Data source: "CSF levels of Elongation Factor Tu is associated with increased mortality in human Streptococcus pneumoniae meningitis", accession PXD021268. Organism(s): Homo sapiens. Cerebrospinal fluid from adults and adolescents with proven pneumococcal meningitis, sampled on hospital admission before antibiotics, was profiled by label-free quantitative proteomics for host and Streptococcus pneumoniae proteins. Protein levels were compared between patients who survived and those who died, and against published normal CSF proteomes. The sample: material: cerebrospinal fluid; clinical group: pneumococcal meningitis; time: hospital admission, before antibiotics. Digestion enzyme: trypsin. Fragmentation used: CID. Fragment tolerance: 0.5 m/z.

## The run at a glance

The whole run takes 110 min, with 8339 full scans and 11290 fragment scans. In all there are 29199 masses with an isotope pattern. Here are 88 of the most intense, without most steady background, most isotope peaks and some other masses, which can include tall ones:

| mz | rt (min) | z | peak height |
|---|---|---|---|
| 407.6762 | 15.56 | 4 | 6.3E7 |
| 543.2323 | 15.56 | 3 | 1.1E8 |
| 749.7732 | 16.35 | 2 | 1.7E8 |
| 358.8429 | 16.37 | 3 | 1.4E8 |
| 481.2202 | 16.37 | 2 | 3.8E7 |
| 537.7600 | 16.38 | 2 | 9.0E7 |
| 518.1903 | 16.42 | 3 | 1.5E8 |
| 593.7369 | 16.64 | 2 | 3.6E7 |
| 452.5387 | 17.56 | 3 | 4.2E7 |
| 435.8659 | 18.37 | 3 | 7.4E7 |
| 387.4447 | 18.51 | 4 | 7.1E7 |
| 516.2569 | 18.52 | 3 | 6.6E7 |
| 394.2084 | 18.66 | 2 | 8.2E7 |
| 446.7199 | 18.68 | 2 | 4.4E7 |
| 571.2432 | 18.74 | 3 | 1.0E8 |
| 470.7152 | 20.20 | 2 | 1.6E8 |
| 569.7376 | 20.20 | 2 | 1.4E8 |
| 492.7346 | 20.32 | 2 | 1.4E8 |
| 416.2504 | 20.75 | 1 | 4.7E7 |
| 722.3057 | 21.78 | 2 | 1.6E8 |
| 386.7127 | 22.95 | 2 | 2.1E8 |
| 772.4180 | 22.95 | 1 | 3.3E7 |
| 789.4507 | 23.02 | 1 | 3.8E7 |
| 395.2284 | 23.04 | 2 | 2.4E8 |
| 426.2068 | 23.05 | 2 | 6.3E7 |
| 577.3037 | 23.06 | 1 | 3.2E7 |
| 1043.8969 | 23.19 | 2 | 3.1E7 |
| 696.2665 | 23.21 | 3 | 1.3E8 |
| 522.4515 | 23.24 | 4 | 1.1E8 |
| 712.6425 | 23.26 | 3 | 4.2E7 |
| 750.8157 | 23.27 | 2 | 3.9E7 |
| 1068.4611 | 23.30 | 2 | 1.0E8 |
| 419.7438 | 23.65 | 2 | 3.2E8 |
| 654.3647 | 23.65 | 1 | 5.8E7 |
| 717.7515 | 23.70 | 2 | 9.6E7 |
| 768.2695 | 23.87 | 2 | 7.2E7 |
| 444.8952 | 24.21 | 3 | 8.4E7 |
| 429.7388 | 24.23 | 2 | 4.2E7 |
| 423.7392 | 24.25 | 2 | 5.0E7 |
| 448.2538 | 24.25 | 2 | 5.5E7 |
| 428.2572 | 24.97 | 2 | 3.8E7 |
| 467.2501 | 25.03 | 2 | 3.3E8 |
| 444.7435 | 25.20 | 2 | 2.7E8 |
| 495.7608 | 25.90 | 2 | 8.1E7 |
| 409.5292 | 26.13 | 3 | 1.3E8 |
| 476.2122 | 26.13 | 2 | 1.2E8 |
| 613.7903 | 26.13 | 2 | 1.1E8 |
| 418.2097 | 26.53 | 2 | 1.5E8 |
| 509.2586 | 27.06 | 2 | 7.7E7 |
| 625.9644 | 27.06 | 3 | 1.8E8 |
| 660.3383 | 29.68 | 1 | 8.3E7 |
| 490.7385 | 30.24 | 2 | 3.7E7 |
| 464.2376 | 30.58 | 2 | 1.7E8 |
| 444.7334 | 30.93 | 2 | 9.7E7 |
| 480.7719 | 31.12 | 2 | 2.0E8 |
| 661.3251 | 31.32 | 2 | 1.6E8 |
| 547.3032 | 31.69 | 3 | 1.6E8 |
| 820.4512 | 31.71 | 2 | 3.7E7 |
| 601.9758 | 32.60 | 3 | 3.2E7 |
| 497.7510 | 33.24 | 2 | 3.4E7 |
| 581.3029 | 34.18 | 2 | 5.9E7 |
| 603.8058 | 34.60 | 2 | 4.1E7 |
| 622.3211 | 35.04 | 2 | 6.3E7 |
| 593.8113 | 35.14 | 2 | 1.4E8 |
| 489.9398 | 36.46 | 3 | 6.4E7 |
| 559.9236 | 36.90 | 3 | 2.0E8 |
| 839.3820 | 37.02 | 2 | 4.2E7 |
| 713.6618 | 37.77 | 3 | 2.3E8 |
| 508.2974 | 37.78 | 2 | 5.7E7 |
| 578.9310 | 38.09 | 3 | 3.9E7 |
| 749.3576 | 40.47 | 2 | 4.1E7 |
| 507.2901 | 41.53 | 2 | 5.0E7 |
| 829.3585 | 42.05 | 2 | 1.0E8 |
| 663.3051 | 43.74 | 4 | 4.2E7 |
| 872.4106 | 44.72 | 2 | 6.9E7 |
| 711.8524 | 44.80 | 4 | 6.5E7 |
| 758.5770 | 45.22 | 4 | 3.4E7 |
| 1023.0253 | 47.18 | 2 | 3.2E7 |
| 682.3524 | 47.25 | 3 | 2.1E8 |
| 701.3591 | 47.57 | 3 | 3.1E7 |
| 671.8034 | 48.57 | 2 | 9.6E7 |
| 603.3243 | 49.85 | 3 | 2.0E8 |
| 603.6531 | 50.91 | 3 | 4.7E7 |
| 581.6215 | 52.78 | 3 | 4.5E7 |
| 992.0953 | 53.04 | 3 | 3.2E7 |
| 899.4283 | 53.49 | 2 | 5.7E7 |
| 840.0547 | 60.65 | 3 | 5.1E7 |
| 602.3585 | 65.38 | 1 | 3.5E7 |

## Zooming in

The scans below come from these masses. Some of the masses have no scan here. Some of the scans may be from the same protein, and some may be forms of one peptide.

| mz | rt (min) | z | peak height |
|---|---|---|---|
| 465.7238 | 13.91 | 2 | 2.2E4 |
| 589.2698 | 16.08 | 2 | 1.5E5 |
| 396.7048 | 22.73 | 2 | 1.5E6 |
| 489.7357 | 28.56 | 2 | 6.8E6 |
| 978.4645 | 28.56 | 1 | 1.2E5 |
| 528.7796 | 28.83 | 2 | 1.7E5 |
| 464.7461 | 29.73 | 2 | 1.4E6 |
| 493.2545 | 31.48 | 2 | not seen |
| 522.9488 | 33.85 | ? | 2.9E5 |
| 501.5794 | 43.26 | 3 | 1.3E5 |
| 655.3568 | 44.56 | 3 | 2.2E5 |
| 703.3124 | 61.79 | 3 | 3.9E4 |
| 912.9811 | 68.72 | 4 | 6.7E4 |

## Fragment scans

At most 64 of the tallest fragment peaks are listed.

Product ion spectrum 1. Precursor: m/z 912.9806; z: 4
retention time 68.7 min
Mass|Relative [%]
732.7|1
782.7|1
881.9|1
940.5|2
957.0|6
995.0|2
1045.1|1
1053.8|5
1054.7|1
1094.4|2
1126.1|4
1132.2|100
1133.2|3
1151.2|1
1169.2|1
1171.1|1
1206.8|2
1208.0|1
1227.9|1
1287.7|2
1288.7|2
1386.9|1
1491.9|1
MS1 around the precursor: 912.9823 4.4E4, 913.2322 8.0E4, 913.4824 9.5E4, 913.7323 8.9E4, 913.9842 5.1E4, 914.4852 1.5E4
Hits: none found

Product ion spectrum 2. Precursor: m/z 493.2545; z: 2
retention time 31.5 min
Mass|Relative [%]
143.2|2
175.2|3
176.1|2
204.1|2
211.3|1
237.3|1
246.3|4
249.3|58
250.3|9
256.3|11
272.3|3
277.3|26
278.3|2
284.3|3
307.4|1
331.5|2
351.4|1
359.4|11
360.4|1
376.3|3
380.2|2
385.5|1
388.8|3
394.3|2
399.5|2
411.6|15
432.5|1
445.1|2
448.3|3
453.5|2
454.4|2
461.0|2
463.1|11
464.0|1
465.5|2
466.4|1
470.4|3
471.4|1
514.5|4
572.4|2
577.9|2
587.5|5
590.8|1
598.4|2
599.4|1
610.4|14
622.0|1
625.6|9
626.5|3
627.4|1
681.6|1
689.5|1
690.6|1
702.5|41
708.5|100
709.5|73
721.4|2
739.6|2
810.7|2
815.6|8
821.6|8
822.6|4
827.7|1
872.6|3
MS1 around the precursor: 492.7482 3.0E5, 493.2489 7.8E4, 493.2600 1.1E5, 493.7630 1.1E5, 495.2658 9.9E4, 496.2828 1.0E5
Hits: {"(+57.02)-ILDDLSPR": "40%", "none of these": "60%"}
Protein: Inter-alpha-trypsin inhibitor heavy chain H4 (ITIH4, Q14624), if the peptide is right
Ions assigned:
| m/z | ion |
|---|---|
| 175.2 | y1 +R |
| 272.3 | y2 +P |
| 359.4 | y3 +S |
| 587.5 | y5 +DL |
| 702.5 | y6 +D |
| 815.6 | y7 +L |
| 284.3 | b2 +(+57.02)-IL |
| 514.5 | b4 +DD |
| 454.4 | y4-H2O |
| 610.4 | b5-NH3 |
| 143.2 | a1 |
| 256.3 | a2 |
| 360.4 | y3+i |

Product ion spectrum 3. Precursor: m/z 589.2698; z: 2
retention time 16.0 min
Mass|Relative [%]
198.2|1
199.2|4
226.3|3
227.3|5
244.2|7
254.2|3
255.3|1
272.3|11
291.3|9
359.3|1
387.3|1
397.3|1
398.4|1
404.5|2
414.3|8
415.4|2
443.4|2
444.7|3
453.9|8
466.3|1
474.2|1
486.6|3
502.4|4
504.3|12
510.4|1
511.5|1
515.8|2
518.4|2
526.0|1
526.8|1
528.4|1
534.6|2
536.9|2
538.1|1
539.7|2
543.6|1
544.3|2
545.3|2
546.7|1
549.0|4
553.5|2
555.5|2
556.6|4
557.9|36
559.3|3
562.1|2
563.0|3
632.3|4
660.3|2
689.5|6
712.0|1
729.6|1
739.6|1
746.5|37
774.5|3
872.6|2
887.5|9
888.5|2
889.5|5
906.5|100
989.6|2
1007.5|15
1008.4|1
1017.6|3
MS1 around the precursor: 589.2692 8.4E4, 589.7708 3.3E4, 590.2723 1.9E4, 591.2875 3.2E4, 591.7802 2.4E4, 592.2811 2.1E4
Hits: {"(+57.02)-ITC(+57.02)GGNNIGSK": "75%", "none of these": "25%"}
Protein: Immunoglobulin lambda variable 3-21 (IGLV3-21, P80748) (or a close relative), if the peptide is right
Ions assigned:
| m/z | ion |
|---|---|
| 291.3 | y3 +GSK |
| 689.5 | y7 |
| 746.5 | y8 +G |
| 906.5 | y9 +C(+57.02) |
| 453.9 | y9(2+) |
| 1007.5 | y10 +T |
| 504.3 | y10(2+) |
| 272.3 | b2 +(+57.02)-IT |
| 660.3 | b6 |
| 774.5 | b7 +N |
| 887.5 | b8 +I |
| 889.5 | y9-NH3 |
| 989.6 | y10-H2O |
| 254.2 | b2-H2O |
| 414.3 | b3-H2O |
| 244.2 | a2 |
| 415.4 | b3-H2O+i |
| 1008.4 | y10+i |

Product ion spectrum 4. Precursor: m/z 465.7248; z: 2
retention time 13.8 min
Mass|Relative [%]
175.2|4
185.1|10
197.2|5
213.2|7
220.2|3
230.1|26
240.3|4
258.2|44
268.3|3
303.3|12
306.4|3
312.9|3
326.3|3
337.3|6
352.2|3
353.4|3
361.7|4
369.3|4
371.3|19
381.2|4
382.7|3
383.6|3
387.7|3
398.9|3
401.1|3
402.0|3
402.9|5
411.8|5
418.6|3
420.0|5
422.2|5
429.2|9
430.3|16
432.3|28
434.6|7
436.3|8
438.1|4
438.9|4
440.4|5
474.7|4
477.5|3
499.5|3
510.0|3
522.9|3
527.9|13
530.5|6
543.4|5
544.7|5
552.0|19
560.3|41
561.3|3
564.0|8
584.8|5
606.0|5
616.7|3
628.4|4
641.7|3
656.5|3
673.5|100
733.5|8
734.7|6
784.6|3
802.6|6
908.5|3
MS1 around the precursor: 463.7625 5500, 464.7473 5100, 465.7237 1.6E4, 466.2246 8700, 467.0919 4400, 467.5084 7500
Hits: {"(+57.02)-AELQEGAR": "50%", "AE(+57.02)LQEGAR": "25%", "none of these": "25%"}
The site of the modification is ambiguous.
Protein: Apolipoprotein A-I (APOA1, P02647), if the peptide is right
Ions assigned (best match):
| m/z | ion |
|---|---|
| 175.2 | y1 +R |
| 303.3 | y3 +GA |
| 432.3 | y4 +E |
| 560.3 | y5 +Q |
| 673.5 | y6 +L |
| 802.6 | y7 +E |
| 258.2 | b2 +(+57.02)-AE |
| 371.3 | b3 +L |
| 499.5 | b4 +Q |
| 628.4 | b5 +E |
| 656.5 | y6-NH3 |
| 784.6 | y7-H2O |
| 353.4 | b3-H2O |
| 230.1 | a2 |
| 561.3 | y5+i |

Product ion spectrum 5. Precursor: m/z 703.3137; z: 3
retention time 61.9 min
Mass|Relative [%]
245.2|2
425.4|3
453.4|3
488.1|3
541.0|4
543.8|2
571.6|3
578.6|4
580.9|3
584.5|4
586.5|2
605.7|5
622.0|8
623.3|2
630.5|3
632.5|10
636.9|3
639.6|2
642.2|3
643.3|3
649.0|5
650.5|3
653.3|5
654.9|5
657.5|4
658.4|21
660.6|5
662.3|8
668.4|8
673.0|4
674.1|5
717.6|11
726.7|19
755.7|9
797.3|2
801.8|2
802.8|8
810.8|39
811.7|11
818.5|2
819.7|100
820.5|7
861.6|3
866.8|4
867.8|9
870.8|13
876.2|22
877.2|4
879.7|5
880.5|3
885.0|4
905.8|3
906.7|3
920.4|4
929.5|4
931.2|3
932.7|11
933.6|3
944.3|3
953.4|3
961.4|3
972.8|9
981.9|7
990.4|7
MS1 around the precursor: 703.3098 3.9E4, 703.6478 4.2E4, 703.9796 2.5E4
Hits: {"EDLIWELLNQAQEHFGK, carrying a calcium ion in place of two protons (+37.947 Da) at an undetermined site": "90%"}
Protein: Serotransferrin (TF, P02787)
Ions assigned:
| m/z | ion |
|---|---|
| 488.1 | y4 |
| 726.7 | y12(2+) |
| 819.7 | y13(2+) +W |
| 876.2 | y14(2+) +I |
| 932.7 | y15(2+) +L |
| 245.2 | b2 +ED |
| 810.8 | b13(2+) |
| 717.6 | y12-H2O(2+) |
| 870.8 | b14-H2O(2+) or b14-NH3(2+) |
| 972.8 | b16-H2O(2+) or b16-NH3(2+) |

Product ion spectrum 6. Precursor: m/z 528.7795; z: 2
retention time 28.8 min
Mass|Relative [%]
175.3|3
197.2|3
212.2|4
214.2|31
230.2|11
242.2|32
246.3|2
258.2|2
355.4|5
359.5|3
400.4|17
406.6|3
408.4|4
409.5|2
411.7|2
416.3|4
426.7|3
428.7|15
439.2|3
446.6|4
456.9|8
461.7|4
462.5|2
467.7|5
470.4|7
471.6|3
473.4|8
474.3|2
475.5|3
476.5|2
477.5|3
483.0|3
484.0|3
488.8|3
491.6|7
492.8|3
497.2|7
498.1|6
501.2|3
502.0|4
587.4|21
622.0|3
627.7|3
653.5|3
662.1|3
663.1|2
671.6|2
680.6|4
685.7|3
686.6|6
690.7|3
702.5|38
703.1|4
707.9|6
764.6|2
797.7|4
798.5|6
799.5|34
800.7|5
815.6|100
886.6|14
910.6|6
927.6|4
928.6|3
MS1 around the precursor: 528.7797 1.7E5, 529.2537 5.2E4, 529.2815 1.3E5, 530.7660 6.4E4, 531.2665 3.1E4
Hits: {"(+57.02)-LALDNGGLAR": "75%", "none of these": "25%"}
Protein: Inter-alpha-trypsin inhibitor heavy chain H4 (ITIH4, Q14624), if the peptide is right
Ions assigned:
| m/z | ion |
|---|---|
| 175.3 | y1 +R |
| 246.3 | y2 +A |
| 359.5 | y3 +L |
| 416.3 | y4 +G |
| 473.4 | y5 +G |
| 587.4 | y6 +N |
| 702.5 | y7 +D |
| 815.6 | y8 +L |
| 886.6 | y9 +A |
| 242.2 | b2 +(+57.02)-LA |
| 355.4 | b3 +L |
| 470.4 | b4 +D |
| 798.5 | y8-NH3 |
| 214.2 | a2 |
| 471.6 | b4+i |
| 474.3 | y5+i |

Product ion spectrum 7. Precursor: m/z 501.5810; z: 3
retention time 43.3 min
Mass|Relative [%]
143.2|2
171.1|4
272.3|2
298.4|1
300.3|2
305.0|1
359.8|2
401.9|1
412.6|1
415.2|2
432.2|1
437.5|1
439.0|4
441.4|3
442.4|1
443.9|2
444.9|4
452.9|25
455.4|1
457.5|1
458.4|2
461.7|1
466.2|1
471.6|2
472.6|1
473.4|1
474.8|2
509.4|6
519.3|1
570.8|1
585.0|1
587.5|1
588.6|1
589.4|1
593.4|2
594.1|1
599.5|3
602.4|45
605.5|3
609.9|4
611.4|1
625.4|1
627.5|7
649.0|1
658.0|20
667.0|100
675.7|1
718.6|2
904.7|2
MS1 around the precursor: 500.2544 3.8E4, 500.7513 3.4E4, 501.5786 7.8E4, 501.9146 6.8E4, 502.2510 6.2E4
Hits: no reliable match

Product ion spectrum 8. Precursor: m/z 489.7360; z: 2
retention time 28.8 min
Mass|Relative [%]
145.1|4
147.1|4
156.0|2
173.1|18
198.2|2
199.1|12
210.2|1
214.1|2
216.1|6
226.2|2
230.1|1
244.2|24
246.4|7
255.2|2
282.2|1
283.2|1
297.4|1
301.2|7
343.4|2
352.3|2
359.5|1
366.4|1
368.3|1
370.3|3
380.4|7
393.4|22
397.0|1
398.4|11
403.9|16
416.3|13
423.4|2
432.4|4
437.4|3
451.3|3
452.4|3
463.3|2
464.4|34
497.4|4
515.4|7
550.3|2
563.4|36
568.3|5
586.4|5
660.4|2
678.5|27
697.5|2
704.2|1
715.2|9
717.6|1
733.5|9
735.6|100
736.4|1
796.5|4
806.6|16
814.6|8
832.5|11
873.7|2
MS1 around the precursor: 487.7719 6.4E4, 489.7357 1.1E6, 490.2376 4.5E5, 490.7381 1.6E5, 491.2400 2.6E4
Hits: {"DGAGDVAFVK": "99%"}
Protein: Serotransferrin (TF, P02787)
Ions assigned:
| m/z | ion |
|---|---|
| 147.1 | y1 +K |
| 246.4 | y2 +V |
| 393.4 | y3 +F |
| 464.4 | y4 +A |
| 563.4 | y5 +V |
| 678.5 | y6 +D |
| 735.6 | y7 +G |
| 806.6 | y8 +A |
| 403.9 | y8(2+) |
| 432.4 | y9(2+) +G |
| 173.1 | b2 +DG |
| 244.2 | b3 +A |
| 301.2 | b4 +G |
| 416.3 | b5 +D |
| 515.4 | b6 +V |
| 586.4 | b7 +A |
| 733.5 | b8 +F |
| 832.5 | b9 +V |
| 226.2 | b3-H2O |
| 398.4 | b5-H2O |
| 497.4 | b6-H2O |
| 568.3 | b7-H2O |
| 814.6 | b9-H2O |
| 736.4 | y7+i |

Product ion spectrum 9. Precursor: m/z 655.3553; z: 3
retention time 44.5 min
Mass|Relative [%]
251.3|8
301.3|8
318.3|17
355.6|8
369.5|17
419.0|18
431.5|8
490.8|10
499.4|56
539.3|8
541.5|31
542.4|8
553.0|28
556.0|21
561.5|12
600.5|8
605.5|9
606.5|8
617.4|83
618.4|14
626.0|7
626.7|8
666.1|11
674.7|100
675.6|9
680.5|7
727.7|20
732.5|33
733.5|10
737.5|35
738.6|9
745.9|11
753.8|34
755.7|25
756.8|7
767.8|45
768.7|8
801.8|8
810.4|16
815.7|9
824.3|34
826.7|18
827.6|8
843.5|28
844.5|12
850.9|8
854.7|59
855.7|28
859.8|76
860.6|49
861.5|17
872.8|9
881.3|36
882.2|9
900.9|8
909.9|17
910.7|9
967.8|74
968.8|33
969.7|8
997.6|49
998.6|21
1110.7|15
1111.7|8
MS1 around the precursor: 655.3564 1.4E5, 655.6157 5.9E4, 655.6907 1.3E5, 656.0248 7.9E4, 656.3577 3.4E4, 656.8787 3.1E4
Hits: {"RVVSVLTVLHQDWLNGK": "99%"}
Protein: Immunoglobulin gamma-1 heavy chain (P0DOX5) (or a close relative)
Ions assigned:
| m/z | ion |
|---|---|
| 318.3 | y3 +NGK |
| 431.5 | y4 +L |
| 732.5 | y6 +DW |
| 860.6 | y7 +Q |
| 997.6 | y8 +H |
| 499.4 | y8(2+) |
| 1110.7 | y9 +L |
| 556.0 | y9(2+) |
| 605.5 | y10(2+) +V |
| 355.6 | b3 +RVV |
| 541.5 | b5 +SV |
| 755.7 | b7 +LT |
| 854.7 | b8 +V |
| 967.8 | b9 +L |
| 553.0 | b10(2+) +H |
| 674.7 | b12(2+) +QD |
| 767.8 | b13(2+) +W |
| 824.3 | b14(2+) +L |
| 881.3 | b15(2+) +N |
| 909.9 | b16(2+) +G |
| 301.3 | y3-NH3 |
| 843.5 | y7-NH3 |
| 737.5 | b7-H2O |
| 419.0 | b8-H2O(2+) |
| 617.4 | y5 or b11(2+) |
| 542.4 | b5+i |
| 733.5 | y6+i |
| 756.8 | b7+i |
| 844.5 | y7-NH3+i |
| 855.7 | b8+i |
| 861.5 | y7+i |
| 968.8 | b9+i |
| 998.6 | y8+i |
| 1111.7 | y9+i |

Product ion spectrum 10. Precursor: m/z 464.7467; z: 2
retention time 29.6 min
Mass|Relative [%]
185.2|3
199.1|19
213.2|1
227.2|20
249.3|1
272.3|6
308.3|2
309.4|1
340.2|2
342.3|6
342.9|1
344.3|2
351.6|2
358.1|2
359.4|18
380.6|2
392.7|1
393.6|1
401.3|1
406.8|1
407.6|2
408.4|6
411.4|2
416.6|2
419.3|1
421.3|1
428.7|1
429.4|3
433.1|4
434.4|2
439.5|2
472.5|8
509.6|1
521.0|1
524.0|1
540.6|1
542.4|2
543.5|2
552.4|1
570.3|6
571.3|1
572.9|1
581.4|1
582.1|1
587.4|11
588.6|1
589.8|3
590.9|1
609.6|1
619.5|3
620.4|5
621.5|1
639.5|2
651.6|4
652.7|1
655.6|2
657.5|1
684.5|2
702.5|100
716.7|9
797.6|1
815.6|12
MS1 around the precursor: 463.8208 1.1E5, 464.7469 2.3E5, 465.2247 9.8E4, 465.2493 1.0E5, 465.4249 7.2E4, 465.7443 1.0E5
Hits: {"ILDDLSPR": "99%"}
Protein: Inter-alpha-trypsin inhibitor heavy chain H4 (ITIH4, Q14624)
Ions assigned:
| m/z | ion |
|---|---|
| 272.3 | y2 +PR |
| 359.4 | y3 +S |
| 472.5 | y4 +L |
| 587.4 | y5 +D |
| 702.5 | y6 +D |
| 815.6 | y7 +L |
| 408.4 | y7(2+) |
| 227.2 | b2 +IL |
| 639.5 | b6-H2O |
| 199.1 | a2 |
| 429.4 | a4 |
| 542.4 | a5 |
| 588.6 | y5+i |

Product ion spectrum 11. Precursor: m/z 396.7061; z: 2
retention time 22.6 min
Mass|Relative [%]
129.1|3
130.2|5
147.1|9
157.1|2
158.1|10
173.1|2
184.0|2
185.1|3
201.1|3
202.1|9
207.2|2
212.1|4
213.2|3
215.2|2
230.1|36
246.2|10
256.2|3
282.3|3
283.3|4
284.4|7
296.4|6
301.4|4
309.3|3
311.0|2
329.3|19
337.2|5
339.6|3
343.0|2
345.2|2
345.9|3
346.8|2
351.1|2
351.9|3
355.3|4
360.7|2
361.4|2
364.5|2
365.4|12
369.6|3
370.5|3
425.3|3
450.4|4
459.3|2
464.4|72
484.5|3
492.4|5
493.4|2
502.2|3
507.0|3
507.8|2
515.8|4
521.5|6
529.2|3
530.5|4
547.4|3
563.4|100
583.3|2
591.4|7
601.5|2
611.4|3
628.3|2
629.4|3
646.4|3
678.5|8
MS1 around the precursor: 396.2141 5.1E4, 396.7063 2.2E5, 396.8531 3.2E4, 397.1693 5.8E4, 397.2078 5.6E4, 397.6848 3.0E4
Hits: unidentified

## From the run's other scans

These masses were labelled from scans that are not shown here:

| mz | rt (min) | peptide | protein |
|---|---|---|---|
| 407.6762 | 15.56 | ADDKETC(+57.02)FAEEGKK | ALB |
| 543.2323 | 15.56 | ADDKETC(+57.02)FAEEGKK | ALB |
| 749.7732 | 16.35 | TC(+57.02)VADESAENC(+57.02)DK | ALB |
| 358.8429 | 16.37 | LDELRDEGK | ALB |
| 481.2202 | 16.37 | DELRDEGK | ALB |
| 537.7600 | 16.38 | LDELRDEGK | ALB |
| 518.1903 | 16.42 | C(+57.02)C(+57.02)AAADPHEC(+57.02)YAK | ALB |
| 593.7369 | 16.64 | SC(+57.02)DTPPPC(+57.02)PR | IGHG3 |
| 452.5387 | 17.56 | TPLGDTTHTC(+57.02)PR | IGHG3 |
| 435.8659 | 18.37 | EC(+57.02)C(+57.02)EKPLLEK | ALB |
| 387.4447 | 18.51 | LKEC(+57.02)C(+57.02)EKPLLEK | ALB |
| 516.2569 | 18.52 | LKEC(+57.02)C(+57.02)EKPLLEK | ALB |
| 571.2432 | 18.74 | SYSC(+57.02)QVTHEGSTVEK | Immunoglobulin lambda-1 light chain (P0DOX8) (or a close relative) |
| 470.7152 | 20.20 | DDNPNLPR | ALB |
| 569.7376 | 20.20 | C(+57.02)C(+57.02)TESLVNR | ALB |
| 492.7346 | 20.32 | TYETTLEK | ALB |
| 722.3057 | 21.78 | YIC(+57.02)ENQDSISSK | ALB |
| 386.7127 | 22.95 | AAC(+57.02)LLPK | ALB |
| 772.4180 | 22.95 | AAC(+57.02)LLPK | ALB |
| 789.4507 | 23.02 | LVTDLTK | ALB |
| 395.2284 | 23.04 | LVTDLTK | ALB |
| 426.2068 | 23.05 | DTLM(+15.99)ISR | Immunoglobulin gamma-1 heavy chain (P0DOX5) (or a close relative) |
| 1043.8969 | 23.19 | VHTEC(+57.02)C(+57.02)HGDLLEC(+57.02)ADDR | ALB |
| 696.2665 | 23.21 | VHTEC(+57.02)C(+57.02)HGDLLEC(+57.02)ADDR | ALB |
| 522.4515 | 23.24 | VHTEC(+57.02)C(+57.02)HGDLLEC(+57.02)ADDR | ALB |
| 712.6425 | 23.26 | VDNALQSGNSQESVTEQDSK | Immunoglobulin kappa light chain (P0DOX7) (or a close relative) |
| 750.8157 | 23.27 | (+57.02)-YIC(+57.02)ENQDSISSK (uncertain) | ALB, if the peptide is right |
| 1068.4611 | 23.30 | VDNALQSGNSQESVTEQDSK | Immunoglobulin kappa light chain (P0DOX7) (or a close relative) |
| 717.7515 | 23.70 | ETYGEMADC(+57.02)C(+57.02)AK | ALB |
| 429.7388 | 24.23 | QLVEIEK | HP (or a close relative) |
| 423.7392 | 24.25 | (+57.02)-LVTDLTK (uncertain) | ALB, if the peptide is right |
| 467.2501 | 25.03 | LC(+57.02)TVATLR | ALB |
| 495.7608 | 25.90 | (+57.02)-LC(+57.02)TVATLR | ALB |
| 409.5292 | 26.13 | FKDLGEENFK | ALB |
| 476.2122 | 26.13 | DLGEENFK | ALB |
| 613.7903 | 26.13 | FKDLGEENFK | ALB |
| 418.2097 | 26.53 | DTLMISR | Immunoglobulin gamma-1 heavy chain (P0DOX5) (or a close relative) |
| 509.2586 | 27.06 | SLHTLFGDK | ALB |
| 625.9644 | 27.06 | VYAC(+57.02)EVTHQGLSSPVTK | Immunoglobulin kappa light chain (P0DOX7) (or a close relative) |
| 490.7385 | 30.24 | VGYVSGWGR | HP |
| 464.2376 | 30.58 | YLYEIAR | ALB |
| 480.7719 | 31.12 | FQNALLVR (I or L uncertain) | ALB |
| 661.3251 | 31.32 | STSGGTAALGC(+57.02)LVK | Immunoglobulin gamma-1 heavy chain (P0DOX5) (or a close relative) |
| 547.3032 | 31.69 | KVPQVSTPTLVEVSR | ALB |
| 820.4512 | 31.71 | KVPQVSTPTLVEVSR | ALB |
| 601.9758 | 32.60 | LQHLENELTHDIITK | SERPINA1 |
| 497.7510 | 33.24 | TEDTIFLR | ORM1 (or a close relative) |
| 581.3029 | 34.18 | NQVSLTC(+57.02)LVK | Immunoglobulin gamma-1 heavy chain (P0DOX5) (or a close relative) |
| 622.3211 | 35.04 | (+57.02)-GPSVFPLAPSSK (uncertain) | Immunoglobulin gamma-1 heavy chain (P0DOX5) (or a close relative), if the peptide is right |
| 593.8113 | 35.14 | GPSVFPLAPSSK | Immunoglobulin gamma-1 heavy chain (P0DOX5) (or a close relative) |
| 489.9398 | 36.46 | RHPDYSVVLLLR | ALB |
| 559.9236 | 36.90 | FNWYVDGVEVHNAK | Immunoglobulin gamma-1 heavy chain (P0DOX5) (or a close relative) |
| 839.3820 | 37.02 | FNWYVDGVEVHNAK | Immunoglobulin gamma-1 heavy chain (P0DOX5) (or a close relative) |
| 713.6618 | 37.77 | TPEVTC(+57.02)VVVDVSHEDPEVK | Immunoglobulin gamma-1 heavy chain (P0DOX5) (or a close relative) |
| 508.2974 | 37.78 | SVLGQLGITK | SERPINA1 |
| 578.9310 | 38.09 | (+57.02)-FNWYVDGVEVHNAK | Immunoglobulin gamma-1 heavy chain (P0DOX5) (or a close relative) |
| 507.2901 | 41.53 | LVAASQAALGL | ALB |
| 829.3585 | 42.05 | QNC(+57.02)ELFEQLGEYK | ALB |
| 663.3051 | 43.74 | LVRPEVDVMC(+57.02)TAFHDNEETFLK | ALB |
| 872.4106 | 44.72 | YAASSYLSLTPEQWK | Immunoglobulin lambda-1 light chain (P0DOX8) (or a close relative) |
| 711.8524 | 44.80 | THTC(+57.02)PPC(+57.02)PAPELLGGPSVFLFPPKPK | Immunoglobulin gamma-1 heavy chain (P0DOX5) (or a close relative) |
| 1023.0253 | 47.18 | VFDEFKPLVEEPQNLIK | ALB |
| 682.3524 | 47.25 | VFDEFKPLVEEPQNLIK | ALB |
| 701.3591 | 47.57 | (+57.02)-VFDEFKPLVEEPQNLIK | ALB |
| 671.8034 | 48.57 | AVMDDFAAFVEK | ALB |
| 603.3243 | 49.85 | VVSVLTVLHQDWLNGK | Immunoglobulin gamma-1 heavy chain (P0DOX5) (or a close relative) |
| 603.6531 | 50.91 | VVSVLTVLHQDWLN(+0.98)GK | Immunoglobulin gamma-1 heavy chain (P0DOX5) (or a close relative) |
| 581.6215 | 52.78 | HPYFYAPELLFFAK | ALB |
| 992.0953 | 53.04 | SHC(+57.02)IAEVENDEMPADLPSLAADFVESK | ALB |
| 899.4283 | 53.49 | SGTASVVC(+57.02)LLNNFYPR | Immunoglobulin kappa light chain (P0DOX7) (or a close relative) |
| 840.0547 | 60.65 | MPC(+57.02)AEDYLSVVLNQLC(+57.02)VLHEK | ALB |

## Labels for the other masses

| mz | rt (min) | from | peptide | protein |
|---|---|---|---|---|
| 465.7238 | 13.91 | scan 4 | (+57.02)-AELQEGAR (only a guess) | APOA1, if the peptide is right |
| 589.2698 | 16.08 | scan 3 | (+57.02)-ITC(+57.02)GGNNIGSK (uncertain) | IGLV3-21 (or a close relative), if the peptide is right |
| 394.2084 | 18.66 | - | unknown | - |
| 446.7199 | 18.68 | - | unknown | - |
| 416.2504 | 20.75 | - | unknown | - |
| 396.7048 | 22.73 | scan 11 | unknown | - |
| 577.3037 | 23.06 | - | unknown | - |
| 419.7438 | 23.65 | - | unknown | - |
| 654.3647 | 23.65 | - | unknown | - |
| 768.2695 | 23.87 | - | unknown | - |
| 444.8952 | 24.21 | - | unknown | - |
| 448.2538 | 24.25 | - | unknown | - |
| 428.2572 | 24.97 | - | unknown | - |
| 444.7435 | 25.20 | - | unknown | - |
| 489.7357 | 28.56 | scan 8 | DGAGDVAFVK | TF |
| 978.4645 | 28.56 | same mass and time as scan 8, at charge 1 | DGAGDVAFVK | TF |
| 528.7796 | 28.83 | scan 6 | (+57.02)-LALDNGGLAR (uncertain) | ITIH4, if the peptide is right |
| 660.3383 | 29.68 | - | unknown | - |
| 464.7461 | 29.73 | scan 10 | ILDDLSPR | ITIH4 |
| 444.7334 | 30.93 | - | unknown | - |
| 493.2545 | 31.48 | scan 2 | (+57.02)-ILDDLSPR (only a guess) | ITIH4, if the peptide is right |
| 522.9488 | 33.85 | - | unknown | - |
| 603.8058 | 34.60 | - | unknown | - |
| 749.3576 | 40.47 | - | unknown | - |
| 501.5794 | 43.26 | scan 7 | unknown | - |
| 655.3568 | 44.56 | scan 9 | RVVSVLTVLHQDWLNGK | Immunoglobulin gamma-1 heavy chain (P0DOX5) (or a close relative) |
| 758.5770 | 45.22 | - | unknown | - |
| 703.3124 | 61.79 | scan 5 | EDLIWELLNQAQEHFGK with a calcium ion in place of two protons (+37.947 Da) (unlocalised) | TF |
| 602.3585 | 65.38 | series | probably a PEG-type polymer or detergent, one of a series 44.026 Da apart in neutral mass | - |
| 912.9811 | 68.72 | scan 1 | unknown | - |

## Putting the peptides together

- Scans 5 and 8: 2 peptides of Serotransferrin (TF, P02787). These scans cover residues 216-225 and 279-295 of its 698 residues.